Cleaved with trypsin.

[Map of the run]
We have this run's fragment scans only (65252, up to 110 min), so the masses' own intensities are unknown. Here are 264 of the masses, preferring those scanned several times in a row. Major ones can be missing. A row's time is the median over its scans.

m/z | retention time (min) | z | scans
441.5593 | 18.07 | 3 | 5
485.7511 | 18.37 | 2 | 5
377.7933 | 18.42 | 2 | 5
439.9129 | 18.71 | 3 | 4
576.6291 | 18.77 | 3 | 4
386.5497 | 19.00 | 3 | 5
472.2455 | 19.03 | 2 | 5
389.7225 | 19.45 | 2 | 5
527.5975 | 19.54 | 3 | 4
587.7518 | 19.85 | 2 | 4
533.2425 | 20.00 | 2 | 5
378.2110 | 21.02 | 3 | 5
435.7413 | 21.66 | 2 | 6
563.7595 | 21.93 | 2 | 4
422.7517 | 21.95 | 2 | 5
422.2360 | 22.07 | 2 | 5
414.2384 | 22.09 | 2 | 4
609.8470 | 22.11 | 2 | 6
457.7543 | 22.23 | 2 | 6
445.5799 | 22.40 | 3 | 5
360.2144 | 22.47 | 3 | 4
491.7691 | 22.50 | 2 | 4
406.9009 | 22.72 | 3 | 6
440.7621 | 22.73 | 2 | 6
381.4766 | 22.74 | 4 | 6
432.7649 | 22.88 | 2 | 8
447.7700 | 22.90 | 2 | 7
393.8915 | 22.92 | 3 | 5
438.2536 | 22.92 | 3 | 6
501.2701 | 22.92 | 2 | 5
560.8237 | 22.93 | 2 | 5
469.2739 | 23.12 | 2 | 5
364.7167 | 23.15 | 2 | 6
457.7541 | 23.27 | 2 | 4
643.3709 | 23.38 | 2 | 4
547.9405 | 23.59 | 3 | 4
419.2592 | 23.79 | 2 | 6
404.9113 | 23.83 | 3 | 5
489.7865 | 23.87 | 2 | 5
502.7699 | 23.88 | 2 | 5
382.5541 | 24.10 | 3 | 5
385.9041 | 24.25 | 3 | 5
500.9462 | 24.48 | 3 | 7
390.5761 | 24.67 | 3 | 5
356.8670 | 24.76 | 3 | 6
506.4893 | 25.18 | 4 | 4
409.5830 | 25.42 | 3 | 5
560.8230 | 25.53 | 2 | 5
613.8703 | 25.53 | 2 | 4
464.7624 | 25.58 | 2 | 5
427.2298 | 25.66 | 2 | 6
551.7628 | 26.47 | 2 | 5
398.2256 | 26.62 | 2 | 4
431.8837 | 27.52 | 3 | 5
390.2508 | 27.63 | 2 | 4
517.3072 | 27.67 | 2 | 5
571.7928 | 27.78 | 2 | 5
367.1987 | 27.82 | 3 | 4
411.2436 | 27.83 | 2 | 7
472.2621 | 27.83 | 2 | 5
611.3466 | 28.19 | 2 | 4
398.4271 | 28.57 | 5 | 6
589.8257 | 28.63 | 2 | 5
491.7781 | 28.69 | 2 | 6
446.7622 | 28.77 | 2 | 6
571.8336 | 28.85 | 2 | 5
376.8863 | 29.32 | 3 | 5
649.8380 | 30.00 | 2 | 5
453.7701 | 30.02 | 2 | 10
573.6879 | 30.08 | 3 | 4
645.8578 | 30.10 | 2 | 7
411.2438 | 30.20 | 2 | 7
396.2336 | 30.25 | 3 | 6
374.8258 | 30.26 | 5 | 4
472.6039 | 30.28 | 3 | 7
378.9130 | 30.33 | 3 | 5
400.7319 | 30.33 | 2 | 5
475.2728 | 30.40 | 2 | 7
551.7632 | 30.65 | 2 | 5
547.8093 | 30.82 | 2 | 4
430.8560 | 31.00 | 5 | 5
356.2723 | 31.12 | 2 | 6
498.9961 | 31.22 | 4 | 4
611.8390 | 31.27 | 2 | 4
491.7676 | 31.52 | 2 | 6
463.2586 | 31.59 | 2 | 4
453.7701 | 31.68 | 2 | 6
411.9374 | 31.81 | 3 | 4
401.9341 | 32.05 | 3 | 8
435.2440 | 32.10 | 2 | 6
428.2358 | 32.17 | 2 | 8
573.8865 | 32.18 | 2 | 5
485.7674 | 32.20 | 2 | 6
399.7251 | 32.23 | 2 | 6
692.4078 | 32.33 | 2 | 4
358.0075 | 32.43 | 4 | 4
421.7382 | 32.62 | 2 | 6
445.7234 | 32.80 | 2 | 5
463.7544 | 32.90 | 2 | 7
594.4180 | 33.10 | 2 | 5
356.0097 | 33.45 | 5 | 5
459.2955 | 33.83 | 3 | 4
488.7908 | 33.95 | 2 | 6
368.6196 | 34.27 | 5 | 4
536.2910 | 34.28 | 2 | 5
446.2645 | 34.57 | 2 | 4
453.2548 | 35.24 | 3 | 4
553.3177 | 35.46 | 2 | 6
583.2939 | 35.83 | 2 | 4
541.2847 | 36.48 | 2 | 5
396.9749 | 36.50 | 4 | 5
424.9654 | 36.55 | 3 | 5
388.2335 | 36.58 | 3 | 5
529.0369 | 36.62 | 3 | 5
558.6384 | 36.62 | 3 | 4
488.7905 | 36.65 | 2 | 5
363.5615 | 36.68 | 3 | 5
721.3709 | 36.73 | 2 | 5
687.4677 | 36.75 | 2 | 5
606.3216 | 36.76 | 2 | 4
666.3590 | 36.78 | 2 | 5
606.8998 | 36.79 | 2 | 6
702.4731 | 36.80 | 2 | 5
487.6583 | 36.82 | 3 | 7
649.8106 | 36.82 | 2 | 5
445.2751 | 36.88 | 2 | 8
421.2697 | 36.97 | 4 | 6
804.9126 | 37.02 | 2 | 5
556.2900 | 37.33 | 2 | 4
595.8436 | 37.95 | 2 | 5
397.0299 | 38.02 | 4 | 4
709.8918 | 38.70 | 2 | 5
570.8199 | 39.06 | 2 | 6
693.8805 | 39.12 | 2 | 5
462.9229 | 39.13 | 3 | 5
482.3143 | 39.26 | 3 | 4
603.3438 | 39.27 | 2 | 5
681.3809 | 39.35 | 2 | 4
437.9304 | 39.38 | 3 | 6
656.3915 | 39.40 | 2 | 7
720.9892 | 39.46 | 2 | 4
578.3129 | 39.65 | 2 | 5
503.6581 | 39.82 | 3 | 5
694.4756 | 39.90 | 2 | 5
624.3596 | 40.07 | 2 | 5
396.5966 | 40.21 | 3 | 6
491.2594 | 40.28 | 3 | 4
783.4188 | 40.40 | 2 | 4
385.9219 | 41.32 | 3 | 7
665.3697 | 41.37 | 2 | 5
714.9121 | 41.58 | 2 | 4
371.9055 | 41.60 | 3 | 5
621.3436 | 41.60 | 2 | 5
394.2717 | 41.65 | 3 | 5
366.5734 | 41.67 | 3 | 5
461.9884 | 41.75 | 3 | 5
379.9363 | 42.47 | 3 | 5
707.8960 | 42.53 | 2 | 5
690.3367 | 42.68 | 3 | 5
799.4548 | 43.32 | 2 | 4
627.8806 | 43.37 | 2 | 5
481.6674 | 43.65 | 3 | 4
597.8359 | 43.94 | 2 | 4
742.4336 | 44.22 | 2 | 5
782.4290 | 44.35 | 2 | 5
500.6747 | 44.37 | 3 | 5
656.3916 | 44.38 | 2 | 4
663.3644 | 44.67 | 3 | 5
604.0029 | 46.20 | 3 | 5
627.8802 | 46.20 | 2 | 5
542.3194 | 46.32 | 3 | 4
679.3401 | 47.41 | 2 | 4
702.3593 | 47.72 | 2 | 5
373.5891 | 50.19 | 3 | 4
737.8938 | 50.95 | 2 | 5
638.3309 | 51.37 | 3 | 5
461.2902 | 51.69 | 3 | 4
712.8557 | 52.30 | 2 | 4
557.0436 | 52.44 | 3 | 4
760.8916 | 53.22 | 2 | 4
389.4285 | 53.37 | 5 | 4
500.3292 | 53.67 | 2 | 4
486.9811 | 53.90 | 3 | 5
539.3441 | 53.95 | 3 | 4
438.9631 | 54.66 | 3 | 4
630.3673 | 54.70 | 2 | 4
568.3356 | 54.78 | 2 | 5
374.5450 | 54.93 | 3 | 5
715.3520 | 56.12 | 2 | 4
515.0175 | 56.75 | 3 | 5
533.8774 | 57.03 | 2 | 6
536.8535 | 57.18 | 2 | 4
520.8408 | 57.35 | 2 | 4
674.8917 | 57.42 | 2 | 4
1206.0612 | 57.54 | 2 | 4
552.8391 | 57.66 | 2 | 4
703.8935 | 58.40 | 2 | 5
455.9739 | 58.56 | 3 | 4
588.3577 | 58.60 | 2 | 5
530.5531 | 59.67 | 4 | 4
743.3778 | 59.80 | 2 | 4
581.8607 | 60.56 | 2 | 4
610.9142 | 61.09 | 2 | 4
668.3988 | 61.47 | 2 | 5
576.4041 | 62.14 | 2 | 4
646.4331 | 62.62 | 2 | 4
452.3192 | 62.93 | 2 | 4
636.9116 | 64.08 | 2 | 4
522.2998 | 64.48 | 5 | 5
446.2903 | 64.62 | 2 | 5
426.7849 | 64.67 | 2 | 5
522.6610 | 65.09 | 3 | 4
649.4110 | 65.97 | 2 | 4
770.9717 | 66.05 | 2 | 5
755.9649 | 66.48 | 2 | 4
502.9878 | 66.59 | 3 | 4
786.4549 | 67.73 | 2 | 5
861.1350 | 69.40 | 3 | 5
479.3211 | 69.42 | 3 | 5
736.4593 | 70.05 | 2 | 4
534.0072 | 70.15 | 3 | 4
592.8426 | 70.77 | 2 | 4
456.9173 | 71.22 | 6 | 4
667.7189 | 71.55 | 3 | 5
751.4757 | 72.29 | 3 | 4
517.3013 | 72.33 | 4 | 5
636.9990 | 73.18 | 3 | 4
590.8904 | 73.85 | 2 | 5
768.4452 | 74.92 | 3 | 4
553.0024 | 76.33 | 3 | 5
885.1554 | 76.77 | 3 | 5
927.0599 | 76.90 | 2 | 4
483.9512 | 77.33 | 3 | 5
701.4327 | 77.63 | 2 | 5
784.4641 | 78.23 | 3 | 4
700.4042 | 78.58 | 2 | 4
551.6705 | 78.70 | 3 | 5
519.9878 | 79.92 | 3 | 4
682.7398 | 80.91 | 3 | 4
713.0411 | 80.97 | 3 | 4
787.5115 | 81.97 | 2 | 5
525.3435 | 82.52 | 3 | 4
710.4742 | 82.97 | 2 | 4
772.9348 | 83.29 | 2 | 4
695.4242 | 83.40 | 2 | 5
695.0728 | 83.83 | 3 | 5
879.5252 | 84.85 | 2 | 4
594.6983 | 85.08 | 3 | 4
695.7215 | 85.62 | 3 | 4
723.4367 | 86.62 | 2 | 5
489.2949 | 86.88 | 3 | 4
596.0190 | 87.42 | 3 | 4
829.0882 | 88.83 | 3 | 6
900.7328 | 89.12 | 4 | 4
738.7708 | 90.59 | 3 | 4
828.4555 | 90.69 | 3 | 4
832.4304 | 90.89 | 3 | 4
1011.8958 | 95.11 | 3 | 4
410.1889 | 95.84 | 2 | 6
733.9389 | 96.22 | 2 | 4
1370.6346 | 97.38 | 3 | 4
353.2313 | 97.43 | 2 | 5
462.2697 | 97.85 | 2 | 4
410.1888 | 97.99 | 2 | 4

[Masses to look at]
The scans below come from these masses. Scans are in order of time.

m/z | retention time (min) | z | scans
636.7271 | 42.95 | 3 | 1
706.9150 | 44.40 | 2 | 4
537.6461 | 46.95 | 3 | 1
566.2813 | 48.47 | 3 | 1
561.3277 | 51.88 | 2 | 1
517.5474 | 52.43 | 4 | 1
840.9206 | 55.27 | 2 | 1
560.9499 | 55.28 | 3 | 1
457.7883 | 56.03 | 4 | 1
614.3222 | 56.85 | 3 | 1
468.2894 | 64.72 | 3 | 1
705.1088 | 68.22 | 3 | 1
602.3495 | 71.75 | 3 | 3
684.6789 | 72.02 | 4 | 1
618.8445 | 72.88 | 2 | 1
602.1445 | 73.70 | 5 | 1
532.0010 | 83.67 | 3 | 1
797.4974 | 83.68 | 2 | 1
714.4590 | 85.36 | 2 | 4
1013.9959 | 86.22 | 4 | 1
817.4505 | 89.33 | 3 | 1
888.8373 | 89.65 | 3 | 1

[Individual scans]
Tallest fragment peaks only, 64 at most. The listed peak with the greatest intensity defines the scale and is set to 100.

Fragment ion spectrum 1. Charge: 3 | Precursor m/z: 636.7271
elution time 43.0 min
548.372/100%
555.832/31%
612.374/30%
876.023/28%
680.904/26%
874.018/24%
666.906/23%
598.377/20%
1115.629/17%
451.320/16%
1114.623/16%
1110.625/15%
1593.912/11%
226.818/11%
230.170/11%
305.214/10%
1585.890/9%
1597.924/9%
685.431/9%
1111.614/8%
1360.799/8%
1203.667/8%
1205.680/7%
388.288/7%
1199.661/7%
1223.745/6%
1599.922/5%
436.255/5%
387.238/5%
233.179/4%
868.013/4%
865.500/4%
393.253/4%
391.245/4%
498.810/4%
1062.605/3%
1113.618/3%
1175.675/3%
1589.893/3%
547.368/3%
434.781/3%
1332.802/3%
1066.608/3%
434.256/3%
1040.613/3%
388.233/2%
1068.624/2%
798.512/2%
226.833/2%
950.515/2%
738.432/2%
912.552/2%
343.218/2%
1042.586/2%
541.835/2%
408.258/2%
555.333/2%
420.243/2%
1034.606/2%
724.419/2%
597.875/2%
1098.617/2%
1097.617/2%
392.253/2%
Assignment: [+304.2071]-MK[+304.2071]QNLHPK[+304.2071] [0.65] / [+304.2071]-MK[+304.2071]QNIHPK[+304.2071] [0.35]
Peak assignments (top candidate):
mz,ion
305.214,cleaved tag
343.218,y3 2+
391.245,y4-NH3 2+
408.258,a1
434.781,b2 2+
436.255,b1
451.320,y1
498.810,b3 2+
548.372,y2
555.832,b4 2+
612.374,b5 2+
680.904,b6 2+
685.431,y3
798.512,y4
912.552,y5
1040.613,y6
1223.745,b5
1332.802,a6
1360.799,b6

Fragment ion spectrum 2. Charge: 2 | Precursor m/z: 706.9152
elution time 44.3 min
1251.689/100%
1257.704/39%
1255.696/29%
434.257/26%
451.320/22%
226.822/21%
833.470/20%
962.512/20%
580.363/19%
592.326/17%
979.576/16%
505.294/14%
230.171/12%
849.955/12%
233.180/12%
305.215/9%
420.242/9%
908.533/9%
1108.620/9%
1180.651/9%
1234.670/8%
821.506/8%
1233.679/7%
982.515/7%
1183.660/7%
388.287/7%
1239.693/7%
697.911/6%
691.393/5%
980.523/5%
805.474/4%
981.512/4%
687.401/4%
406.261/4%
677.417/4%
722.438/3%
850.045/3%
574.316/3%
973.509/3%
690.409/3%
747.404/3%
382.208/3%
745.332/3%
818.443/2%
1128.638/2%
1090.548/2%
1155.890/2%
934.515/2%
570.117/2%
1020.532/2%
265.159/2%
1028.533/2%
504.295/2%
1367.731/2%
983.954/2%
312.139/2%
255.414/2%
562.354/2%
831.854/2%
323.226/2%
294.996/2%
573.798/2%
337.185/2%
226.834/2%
Assignment: [+304.2071]-EASLQEK[+304.2071] [0.99]
Peak assignments:
mz,ion
305.215,cleaved tag
406.261,a1
434.257,b1
451.320,y1
505.294,b2
562.354,y2-H2O
574.316,b3-H2O
580.363,y2
592.326,b3
687.401,b4-H2O
690.409,y3-H2O
691.393,y3-NH3
697.911,precursor-H2O 2+
805.474,a5
821.506,y4
833.470,b5
908.533,y5
934.515,a6
962.512,b6
979.576,y6

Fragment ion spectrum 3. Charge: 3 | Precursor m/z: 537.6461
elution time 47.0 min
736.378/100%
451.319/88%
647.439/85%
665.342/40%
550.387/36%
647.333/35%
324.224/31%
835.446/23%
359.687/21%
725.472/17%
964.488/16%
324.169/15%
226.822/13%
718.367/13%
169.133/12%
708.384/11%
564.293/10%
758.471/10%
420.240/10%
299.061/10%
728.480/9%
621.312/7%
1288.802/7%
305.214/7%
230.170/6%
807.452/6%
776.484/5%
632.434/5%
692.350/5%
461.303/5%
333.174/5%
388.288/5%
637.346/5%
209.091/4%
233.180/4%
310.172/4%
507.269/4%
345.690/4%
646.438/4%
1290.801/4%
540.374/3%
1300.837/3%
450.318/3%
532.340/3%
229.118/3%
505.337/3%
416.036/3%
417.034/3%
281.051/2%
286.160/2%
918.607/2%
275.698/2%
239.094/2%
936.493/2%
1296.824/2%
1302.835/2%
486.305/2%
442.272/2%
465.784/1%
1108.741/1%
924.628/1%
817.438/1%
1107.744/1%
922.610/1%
Assignment: [+304.2071]-DSGTAVEPVK[+304.2071] [0.99]
Peak assignments:
mz,ion
229.118,int VE
275.698,y2 2+
305.214,cleaved tag
324.224,y3 2+
420.240,b1
451.319,y1
507.269,b2
550.387,y2
564.293,b3
637.346,a4
647.333,b4-H2O
647.439,y3
665.342,b4
708.384,a5
718.367,b5-H2O
736.378,b5
758.471,y4-H2O
776.484,y4
807.452,a6
817.438,b6-H2O
835.446,b6
936.493,a7
964.488,b7

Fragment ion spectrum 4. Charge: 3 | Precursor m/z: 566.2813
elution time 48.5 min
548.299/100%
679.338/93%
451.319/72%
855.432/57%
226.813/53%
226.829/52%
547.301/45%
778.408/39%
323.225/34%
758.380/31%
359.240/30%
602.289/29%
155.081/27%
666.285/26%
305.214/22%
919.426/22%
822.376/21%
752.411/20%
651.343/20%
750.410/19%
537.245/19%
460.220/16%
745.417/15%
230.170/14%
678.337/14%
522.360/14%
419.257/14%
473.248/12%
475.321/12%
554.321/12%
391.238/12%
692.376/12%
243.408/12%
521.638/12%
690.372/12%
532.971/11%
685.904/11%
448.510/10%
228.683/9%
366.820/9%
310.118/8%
Assignment: [+304.2071]-NEMVPGVEGGM[+15.9949]TR [0.99]
Peak assignments:
mz,ion
305.214,cleaved tag
419.257,b1
460.220,y9 2+
473.248,y5-CH4SO
537.245,y5
548.299,b2
602.289,y6-CH4SO
651.343,a3
666.285,y6
679.338,b3
750.410,a4
758.380,y8-CH4SO
778.408,b4
822.376,y8
855.432,y9-CH4SO
919.426,y9

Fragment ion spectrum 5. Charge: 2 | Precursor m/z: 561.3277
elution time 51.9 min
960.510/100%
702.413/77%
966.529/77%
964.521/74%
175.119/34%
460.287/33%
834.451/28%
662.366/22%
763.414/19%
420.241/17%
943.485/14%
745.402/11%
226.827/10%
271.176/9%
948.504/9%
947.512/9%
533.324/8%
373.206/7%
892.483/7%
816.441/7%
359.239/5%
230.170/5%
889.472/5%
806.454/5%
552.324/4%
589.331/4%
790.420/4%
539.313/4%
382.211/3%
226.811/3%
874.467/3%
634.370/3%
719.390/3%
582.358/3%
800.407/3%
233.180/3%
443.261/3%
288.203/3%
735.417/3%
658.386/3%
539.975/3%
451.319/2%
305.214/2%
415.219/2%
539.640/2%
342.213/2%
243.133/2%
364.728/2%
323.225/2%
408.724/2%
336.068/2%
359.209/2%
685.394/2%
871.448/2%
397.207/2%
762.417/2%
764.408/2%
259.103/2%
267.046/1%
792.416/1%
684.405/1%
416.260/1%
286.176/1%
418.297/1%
Assignment: [+304.2071]-DLETAIR [0.85] / [+304.2071]-DIETAIR [0.10]
Peak assignments (top candidate):
mz,ion
175.119,y1
243.133,int LE
271.176,y2-NH3
286.176,int TAI
288.203,y2
305.214,cleaved tag
342.213,y3-NH3
359.239,y3
415.219,int LETA
420.241,b1
443.261,y4-NH3
460.287,y4
533.324,b2
552.324,precursor-H2O 2+
589.331,y5
634.370,a3
662.366,b3
684.405,y6-H2O
702.413,y6
735.417,a4
745.402,b4-H2O
763.414,b4
806.454,a5
816.441,b5-H2O
834.451,b5

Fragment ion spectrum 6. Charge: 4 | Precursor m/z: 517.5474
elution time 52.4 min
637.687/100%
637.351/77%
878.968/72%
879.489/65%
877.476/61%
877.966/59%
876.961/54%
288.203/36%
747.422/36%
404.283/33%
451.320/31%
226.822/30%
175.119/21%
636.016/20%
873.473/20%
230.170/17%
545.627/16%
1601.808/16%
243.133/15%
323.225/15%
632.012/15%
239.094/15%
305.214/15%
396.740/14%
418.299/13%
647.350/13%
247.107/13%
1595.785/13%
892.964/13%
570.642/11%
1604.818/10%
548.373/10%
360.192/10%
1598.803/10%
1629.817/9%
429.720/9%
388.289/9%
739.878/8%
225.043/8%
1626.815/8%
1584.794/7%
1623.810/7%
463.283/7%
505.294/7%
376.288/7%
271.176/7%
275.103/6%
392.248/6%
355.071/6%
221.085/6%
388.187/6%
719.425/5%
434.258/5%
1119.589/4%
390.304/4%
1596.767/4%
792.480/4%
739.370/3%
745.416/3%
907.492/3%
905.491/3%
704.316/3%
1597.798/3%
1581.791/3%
Assignment: none found

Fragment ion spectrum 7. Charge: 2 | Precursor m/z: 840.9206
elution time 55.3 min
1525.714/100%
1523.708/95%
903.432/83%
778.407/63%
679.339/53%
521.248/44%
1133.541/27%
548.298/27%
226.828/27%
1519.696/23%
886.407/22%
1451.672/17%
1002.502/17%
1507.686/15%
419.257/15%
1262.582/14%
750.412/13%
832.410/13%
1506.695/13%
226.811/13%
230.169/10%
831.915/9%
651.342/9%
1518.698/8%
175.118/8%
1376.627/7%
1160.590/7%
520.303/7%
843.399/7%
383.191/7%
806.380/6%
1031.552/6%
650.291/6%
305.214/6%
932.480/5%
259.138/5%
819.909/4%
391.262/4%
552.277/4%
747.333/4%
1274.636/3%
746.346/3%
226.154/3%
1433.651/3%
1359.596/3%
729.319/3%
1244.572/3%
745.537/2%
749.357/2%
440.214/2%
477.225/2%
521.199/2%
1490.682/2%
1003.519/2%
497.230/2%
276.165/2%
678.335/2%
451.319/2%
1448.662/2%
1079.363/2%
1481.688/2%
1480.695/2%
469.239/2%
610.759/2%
Compared with scan 4, the neutral mass is about 16.00 Da lighter. Recurring here: that scan's b1, b2, b3 and b4. Shifted by that mass: scan 4's y5 to 521.248, y6 to 650.291, y8 to 806.380, y9 to 903.432.
Assignment: [+304.2071]-NEMVPGVEGGMTR [0.99]
Peak assignments:
mz,ion
175.118,y1
259.138,y2-NH3
276.165,y2
305.214,cleaved tag
383.191,int PGVE
391.262,a1
419.257,b1
440.214,int PGVEG
497.230,int PGVEGG
520.303,a2
521.248,y5
548.298,b2
650.291,y6
651.342,a3
679.339,b3
749.357,y7
750.412,a4
778.407,b4
806.380,y8
831.915,precursor-H2O 2+
832.410,precursor-NH3 2+
886.407,y9-NH3
903.432,y9
932.480,b6
1002.502,y10
1031.552,b7
1133.541,y11
1160.590,b8
1244.572,y12-H2O
1262.582,y12
1274.636,b10

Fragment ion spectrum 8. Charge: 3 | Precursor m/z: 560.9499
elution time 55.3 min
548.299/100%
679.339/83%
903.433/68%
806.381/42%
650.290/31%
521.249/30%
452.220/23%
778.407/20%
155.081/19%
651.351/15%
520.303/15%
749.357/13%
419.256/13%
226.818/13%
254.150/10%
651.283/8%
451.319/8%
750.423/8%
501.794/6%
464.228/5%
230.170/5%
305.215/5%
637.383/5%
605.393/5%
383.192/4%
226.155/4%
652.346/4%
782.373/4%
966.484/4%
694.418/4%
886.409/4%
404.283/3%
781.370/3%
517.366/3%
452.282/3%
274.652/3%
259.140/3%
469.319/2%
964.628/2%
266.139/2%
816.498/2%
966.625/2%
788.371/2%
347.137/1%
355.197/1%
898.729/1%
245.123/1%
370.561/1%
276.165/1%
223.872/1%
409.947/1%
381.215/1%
Same neutral mass as scan 7, in a different charge state and at about the same time. Recurring here: scan 7's b3, b4, y2, y5, y6, y7, y8 and y9.
Assignment: [+304.2071]-NEMVPGVEGGMTR [0.99]
Peak assignments:
mz,ion
155.081,int PG
254.150,int VPG
259.140,y2-NH3
276.165,y2
305.215,cleaved tag
347.137,int GGMT
383.192,int PGVE
419.256,b1
452.220,y9 2+
464.228,y4
520.303,a2
521.249,y5
548.299,b2
650.290,y6
679.339,b3
749.357,y7
778.407,b4
788.371,y8-H2O
806.381,y8
886.409,y9-NH3
903.433,y9

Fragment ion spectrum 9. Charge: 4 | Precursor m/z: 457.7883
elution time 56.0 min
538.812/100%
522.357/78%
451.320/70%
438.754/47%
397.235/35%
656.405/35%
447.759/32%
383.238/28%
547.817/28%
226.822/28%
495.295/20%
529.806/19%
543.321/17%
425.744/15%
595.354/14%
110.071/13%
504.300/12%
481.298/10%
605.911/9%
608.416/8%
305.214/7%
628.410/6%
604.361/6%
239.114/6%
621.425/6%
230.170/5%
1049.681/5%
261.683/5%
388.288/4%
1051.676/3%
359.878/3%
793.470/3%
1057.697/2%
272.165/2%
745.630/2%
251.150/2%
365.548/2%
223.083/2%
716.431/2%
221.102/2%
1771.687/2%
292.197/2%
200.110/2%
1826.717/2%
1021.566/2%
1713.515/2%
Assignment: [+304.2071]-THLHTLSLVAK[+304.2071] [0.99]
Peak assignments:
mz,ion
110.071,H immonium
221.102,int HT-H2O
239.114,int HT
251.150,int HL
261.683,y2 2+
272.165,b2 2+
305.214,cleaved tag
365.548,b7 3+
397.235,b4 2+
438.754,b5-H2O 2+
447.759,b5 2+
451.320,y1
495.295,b6-H2O 2+
504.300,b6 2+
522.357,y2
538.812,b7-H2O 2+
543.321,b2
547.817,b7 2+
595.354,b8-H2O 2+
604.361,b8 2+
621.425,y3
628.410,a3
656.405,b3
793.470,b4

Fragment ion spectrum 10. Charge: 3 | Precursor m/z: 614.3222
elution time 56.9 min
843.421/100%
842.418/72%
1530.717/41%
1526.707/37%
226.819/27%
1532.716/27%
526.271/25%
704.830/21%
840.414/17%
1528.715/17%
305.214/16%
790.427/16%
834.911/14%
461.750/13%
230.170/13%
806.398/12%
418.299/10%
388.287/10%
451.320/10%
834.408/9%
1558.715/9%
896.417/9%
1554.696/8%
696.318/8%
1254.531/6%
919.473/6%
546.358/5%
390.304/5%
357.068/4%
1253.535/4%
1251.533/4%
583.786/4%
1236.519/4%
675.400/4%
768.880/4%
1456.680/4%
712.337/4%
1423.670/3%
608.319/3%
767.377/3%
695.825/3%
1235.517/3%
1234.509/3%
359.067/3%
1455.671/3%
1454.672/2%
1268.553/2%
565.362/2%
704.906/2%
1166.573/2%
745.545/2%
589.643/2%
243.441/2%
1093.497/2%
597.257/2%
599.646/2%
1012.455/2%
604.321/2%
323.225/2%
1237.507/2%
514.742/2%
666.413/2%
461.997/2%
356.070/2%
Assignment: unassigned

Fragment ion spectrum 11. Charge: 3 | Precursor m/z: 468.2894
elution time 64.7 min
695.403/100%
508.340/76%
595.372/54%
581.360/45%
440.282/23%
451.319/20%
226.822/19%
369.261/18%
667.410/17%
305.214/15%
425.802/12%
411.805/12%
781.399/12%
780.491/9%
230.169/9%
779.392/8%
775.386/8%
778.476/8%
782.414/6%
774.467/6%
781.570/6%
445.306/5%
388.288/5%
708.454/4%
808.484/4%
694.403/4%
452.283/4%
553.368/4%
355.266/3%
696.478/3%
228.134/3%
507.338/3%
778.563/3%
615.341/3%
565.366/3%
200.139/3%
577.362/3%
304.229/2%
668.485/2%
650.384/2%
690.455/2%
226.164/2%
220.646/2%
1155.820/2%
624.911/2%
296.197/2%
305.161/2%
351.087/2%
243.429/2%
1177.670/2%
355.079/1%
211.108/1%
Assignment: [+304.2071]-YLNLSGK[+304.2071] [0.95]
Peak assignments:
mz,ion
200.139,int LN-CO
226.164,y1 2+
228.134,int LN
305.214,cleaved tag
440.282,a1
451.319,y1
508.340,y2
553.368,a2
577.362,y3-H2O
581.360,b2
595.372,y3
667.410,a3
695.403,b3
708.454,y4
780.491,a4
808.484,b4

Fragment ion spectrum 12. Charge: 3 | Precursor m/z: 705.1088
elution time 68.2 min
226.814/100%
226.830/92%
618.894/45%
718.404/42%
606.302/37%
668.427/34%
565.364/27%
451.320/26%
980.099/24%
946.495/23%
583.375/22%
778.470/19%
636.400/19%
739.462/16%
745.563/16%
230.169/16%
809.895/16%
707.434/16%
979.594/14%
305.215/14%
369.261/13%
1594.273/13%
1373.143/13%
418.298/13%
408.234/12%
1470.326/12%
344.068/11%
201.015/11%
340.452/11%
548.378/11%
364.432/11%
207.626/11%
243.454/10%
Assignment: [+304.2071]-K[+304.2071]VISEAVAAAGGK[+304.2071] [0.99]
Peak assignments:
mz,ion
305.215,cleaved tag
369.261,b1 2+
451.320,y1
565.364,y3
583.375,b5 2+
618.894,b6 2+
636.400,y4
668.427,b7 2+
707.434,y5
739.462,b9 2+
778.470,y6

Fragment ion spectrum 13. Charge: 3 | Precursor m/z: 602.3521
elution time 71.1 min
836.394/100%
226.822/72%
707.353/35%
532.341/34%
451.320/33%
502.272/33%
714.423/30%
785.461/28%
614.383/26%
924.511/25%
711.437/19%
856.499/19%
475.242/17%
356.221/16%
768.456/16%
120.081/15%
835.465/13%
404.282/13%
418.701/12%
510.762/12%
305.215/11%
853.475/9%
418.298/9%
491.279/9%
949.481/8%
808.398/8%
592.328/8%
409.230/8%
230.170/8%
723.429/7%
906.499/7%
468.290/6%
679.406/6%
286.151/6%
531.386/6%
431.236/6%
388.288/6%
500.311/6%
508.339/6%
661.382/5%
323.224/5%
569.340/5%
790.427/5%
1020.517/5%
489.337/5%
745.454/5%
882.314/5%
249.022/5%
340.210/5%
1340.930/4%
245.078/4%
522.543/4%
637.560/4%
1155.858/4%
Assignment: [+304.2071]-VQFSSAIGPYK[+304.2071] [0.99]
Peak assignments:
mz,ion
120.081,F immonium
305.215,cleaved tag
356.221,y3 2+
404.282,b1
451.320,y1
532.341,b2
614.383,y2
679.406,b3
711.437,y3
768.456,y4
835.465,b5-H2O
853.475,b5
906.499,b6-H2O
924.511,b6
Probable second peptide in the scan: [+304.2071]-GETDELAALVAQQR, 3+, precursor 602.33. Ions: y3 431.236, b2 491.279, y4 502.272, b3 592.328, b4 707.353, y6 714.423, y7 785.461, b5 836.394, y8 856.499, b6 949.481, b7 1020.517

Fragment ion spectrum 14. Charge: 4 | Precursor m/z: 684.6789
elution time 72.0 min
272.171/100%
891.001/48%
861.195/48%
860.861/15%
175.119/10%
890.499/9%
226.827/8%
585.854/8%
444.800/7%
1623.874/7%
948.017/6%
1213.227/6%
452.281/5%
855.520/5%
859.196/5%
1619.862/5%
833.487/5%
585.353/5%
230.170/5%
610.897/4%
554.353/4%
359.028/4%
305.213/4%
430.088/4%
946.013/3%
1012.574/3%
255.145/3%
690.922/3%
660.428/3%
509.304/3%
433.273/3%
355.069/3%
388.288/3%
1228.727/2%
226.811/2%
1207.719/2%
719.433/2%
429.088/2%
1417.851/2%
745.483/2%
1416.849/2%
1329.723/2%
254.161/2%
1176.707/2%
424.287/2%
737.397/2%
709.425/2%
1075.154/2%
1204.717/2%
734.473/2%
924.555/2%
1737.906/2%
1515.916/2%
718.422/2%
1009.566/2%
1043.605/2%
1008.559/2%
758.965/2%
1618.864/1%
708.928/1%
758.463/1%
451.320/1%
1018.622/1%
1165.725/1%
Assignment: [+304.2071]-QLEK[+304.2071]IVGLQTEAPLK[+304.2071]R [0.90]
Peak assignments:
mz,ion
175.119,y1
305.213,cleaved tag
433.273,b1
444.800,y5 2+
554.353,b4 2+
610.897,b5 2+
660.428,b6 2+
708.928,y10 2+
709.425,y10 2+ isotope
745.483,b8 2+
758.463,y11 2+
758.965,y11 2+ isotope
924.555,b11 2+
1228.727,y8-H2O
1416.849,y10
1417.851,y10 isotope
1515.916,y11

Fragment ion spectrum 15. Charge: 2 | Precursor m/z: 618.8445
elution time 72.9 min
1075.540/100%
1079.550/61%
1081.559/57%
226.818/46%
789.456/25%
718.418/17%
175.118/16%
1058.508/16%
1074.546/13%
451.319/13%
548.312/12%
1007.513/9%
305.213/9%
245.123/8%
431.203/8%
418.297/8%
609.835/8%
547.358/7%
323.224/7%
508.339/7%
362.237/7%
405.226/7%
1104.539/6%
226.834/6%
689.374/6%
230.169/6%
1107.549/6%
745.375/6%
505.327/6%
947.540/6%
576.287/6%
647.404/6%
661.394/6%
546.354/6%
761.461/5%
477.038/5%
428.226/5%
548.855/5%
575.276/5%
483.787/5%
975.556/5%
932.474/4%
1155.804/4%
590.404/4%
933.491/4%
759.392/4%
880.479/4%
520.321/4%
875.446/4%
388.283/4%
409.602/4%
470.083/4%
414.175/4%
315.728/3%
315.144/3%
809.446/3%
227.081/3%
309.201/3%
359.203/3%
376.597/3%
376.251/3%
Assignment: [+304.2071]-GWIGAWSR [0.99]
Peak assignments:
mz,ion
175.118,y1
245.123,y2-NH3
305.213,cleaved tag
315.144,int GAW
362.237,b1
428.226,int WIGA
431.203,y3-NH3
520.321,a2
548.312,b2
576.287,y5
609.835,precursor-H2O 2+
661.394,b3
689.374,y6
718.418,b4
761.461,a5
789.456,b5
875.446,y7
947.540,a6
975.556,b6

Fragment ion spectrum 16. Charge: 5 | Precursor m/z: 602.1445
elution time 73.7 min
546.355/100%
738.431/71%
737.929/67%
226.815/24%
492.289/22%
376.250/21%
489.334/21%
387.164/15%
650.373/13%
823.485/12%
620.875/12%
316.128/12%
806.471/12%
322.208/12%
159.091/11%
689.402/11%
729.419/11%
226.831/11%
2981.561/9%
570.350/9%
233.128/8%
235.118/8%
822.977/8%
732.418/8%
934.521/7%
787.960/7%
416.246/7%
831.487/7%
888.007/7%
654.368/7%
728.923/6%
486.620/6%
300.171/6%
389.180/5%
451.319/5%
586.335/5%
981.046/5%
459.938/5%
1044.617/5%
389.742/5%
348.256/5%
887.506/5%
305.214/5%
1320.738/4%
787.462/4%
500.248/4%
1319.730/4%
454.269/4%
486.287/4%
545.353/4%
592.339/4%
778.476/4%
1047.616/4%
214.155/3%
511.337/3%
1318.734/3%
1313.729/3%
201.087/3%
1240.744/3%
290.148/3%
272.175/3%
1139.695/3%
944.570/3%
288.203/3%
Assignment: [+304.2071]-ALGPYQLWEAVPHTGK[+304.2071]PHQIR [0.99]
Peak assignments:
mz,ion
159.091,W immonium
201.087,int EA
235.118,int PH
272.175,int LW-CO
288.203,y2
300.171,int LW
305.214,cleaved tag
316.128,int WE
348.256,a1
376.250,b1
387.164,int WEA
389.180,int PYQ
459.938,y9 3+
489.334,b2
492.289,y10 3+
500.248,int LWEA
546.355,b3
570.350,y7 2+
620.875,y8 2+
650.373,y5
689.402,y9 2+
728.923,y10-H2O 2+
729.419,y10-NH3 2+
737.929,y10 2+
738.431,y10 2+ isotope
778.476,a5
787.462,y11 2+
787.960,y11 2+ isotope
806.471,b5
822.977,y12 2+
823.485,y12 2+ isotope
887.506,y13 2+
888.007,y13 2+ isotope
934.521,b6
1047.616,b7
1139.695,y7
1240.744,y8

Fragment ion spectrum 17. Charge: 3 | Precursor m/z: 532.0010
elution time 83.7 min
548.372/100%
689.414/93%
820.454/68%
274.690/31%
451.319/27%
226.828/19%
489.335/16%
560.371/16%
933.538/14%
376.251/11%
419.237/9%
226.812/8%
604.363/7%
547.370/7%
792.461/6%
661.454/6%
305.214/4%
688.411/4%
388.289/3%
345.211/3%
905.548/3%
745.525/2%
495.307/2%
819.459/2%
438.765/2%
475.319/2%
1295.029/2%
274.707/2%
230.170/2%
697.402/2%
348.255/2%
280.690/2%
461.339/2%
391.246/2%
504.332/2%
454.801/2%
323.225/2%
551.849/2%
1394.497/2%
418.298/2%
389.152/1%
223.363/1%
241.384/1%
Assignment: [+304.2071]-AIAEMILPK[+304.2071] [0.99]
Peak assignments:
mz,ion
274.690,y2 2+
305.214,cleaved tag
348.255,a1
376.251,b1
451.319,y1
461.339,a2
489.335,b2
548.372,y2
560.371,b3
661.454,y3
689.414,b4
792.461,a5
820.454,b5
905.548,a6
933.538,b6

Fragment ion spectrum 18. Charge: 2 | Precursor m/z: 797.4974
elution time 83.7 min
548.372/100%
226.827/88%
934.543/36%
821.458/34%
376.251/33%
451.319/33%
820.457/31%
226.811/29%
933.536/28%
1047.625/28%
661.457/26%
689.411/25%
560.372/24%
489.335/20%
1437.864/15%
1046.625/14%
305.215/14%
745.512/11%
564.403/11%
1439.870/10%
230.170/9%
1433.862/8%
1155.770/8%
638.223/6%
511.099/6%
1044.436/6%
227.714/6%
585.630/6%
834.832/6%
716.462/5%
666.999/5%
The same neutral mass as scan 17, in a different charge state and at about the same time. The peaks in common include that scan's b2, b3, b4, b5, b6, y1, y2 and y3.
Assignment: [+304.2071]-AIAEMILPK[+304.2071] [0.99]
Peak assignments:
mz,ion
305.215,cleaved tag
376.251,b1
451.319,y1
489.335,b2
548.372,y2
560.372,b3
661.457,y3
689.411,b4
820.457,b5
933.536,b6
1046.625,b7

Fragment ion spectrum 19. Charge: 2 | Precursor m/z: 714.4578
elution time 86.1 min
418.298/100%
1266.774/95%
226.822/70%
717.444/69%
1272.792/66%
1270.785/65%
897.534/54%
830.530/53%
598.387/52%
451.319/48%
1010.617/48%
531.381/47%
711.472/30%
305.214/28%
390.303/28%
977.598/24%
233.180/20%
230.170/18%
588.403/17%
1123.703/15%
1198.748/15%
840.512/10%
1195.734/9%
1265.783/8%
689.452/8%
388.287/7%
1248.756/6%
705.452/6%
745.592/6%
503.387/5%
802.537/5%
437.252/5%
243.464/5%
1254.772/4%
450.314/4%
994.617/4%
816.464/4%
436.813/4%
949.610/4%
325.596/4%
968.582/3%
Assignment: [+304.2071]-LIGEIFK[+304.2071] [0.99]
Peak assignments:
mz,ion
305.214,cleaved tag
390.303,a1
418.298,b1
451.319,y1
503.387,a2
531.381,b2
588.403,b3
598.387,y2
689.452,a4
705.452,precursor-H2O 2+
711.472,y3
717.444,b4
802.537,a5
830.530,b5
840.512,y4
897.534,y5
977.598,b6
1010.617,y6

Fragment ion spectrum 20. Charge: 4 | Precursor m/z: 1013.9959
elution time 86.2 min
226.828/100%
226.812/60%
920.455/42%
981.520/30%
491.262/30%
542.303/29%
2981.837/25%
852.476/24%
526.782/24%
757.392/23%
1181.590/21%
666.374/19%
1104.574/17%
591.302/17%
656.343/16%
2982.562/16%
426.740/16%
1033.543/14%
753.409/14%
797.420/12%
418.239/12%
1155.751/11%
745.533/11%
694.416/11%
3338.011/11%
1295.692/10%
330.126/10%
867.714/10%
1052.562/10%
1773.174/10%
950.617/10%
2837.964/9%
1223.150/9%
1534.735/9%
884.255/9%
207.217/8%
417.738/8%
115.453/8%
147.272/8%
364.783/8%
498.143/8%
Assignment: [+304.2071]-FDVSVEAELGQLGGQEDDVQVNEADALYTNPAQAR [0.90]
Peak assignments:
mz,ion
330.126,int EAE
542.303,y5
656.343,y6
666.374,b3
753.409,b4
757.392,y7
852.476,b5
920.455,y8
981.520,b6
1033.543,y9
1052.562,b7
1104.574,y10
1181.590,b8

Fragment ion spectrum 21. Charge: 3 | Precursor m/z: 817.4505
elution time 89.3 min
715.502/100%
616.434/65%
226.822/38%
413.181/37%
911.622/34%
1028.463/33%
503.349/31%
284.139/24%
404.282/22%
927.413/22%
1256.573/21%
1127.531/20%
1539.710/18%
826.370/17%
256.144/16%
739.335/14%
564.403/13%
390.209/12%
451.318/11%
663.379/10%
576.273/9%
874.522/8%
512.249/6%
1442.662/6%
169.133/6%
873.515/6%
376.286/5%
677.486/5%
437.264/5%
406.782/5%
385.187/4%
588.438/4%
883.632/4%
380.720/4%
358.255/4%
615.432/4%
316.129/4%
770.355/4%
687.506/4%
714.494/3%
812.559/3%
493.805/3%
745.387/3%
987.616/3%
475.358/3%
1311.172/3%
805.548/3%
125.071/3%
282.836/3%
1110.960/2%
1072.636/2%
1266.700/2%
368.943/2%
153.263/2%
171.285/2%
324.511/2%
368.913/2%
Assignment: [+304.2071]-VVLVPVPWEVTTSYGEGASR [0.90]
Peak assignments:
mz,ion
256.144,int PW-CO
284.139,int PW
316.129,int WE
376.286,a1
390.209,y4
404.282,b1
413.181,int PWE
475.358,a2
503.349,b2
512.249,int VPWE
576.273,y6
588.438,a3
616.434,b3
687.506,a4
715.502,b4
739.335,y7
770.355,y14 2+
812.559,b5
826.370,y8
883.632,a6
911.622,b6
927.413,y9
1028.463,y10
1127.531,y11
1256.573,y12
1442.662,y13
1539.710,y14
Probable second peptide in the scan: [+304.2071]-MNLPILSSADVQAQLLK[+304.2071], 3+, precursor 817.15. Ions: y1 451.318, y2 564.403, b3 663.379, y3 677.486, y4 805.548, b5 873.515

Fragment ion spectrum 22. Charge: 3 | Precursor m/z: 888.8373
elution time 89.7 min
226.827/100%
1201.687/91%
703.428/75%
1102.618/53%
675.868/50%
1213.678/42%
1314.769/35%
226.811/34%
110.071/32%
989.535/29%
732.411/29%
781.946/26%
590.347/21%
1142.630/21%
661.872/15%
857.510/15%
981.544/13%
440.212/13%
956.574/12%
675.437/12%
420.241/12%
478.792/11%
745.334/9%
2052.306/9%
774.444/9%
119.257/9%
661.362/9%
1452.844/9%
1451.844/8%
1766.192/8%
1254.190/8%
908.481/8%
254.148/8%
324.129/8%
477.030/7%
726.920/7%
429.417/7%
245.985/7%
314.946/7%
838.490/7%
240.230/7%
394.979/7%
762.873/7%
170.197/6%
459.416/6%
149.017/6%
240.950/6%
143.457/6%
Assignment: [+304.2071]-DIGLPGVADAHIVLTNLTSQIGR [0.99]
Peak assignments:
mz,ion
110.071,H immonium
254.148,int PGV
324.129,int DAH
420.241,b1
440.212,int PGVAD
590.347,b3
661.362,y6
675.437,a4
675.868,b11 2+
703.428,b4
732.411,b12 2+
774.444,y7
781.946,b13 2+
838.490,b14 2+
857.510,b6
956.574,b7
981.544,y19 2+
989.535,y9
1102.618,y10
1142.630,b9
1201.687,y11
1213.678,b10
1314.769,y12
1451.844,y13
1452.844,y13 isotope

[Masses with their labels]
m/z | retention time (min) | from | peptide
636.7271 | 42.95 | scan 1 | [+304.2071]-MK[+304.2071]QNLHPK[+304.2071] (I or L uncertain)
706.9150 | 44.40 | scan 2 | [+304.2071]-EASLQEK[+304.2071]
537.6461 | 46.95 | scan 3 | [+304.2071]-DSGTAVEPVK[+304.2071]
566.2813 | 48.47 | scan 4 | [+304.2071]-NEMVPGVEGGM[+15.9949]TR
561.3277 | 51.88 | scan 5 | [+304.2071]-DLETAIR
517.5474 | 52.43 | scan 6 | no label
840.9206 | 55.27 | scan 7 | [+304.2071]-NEMVPGVEGGMTR
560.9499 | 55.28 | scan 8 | [+304.2071]-NEMVPGVEGGMTR
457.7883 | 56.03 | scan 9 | [+304.2071]-THLHTLSLVAK[+304.2071]
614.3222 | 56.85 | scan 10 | no label
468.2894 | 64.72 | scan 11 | [+304.2071]-YLNLSGK[+304.2071]
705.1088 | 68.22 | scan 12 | [+304.2071]-K[+304.2071]VISEAVAAAGGK[+304.2071]
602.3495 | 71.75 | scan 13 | [+304.2071]-VQFSSAIGPYK[+304.2071]
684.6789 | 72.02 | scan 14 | [+304.2071]-QLEK[+304.2071]IVGLQTEAPLK[+304.2071]R
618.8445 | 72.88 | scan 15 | [+304.2071]-GWIGAWSR
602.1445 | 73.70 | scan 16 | [+304.2071]-ALGPYQLWEAVPHTGK[+304.2071]PHQIR
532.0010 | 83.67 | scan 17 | [+304.2071]-AIAEMILPK[+304.2071]
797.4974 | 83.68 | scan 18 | [+304.2071]-AIAEMILPK[+304.2071]
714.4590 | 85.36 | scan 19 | [+304.2071]-LIGEIFK[+304.2071]
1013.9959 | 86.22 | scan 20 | [+304.2071]-FDVSVEAELGQLGGQEDDVQVNEADALYTNPAQAR
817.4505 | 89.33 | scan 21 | [+304.2071]-VVLVPVPWEVTTSYGEGASR
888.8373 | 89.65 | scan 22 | [+304.2071]-DIGLPGVADAHIVLTNLTSQIGR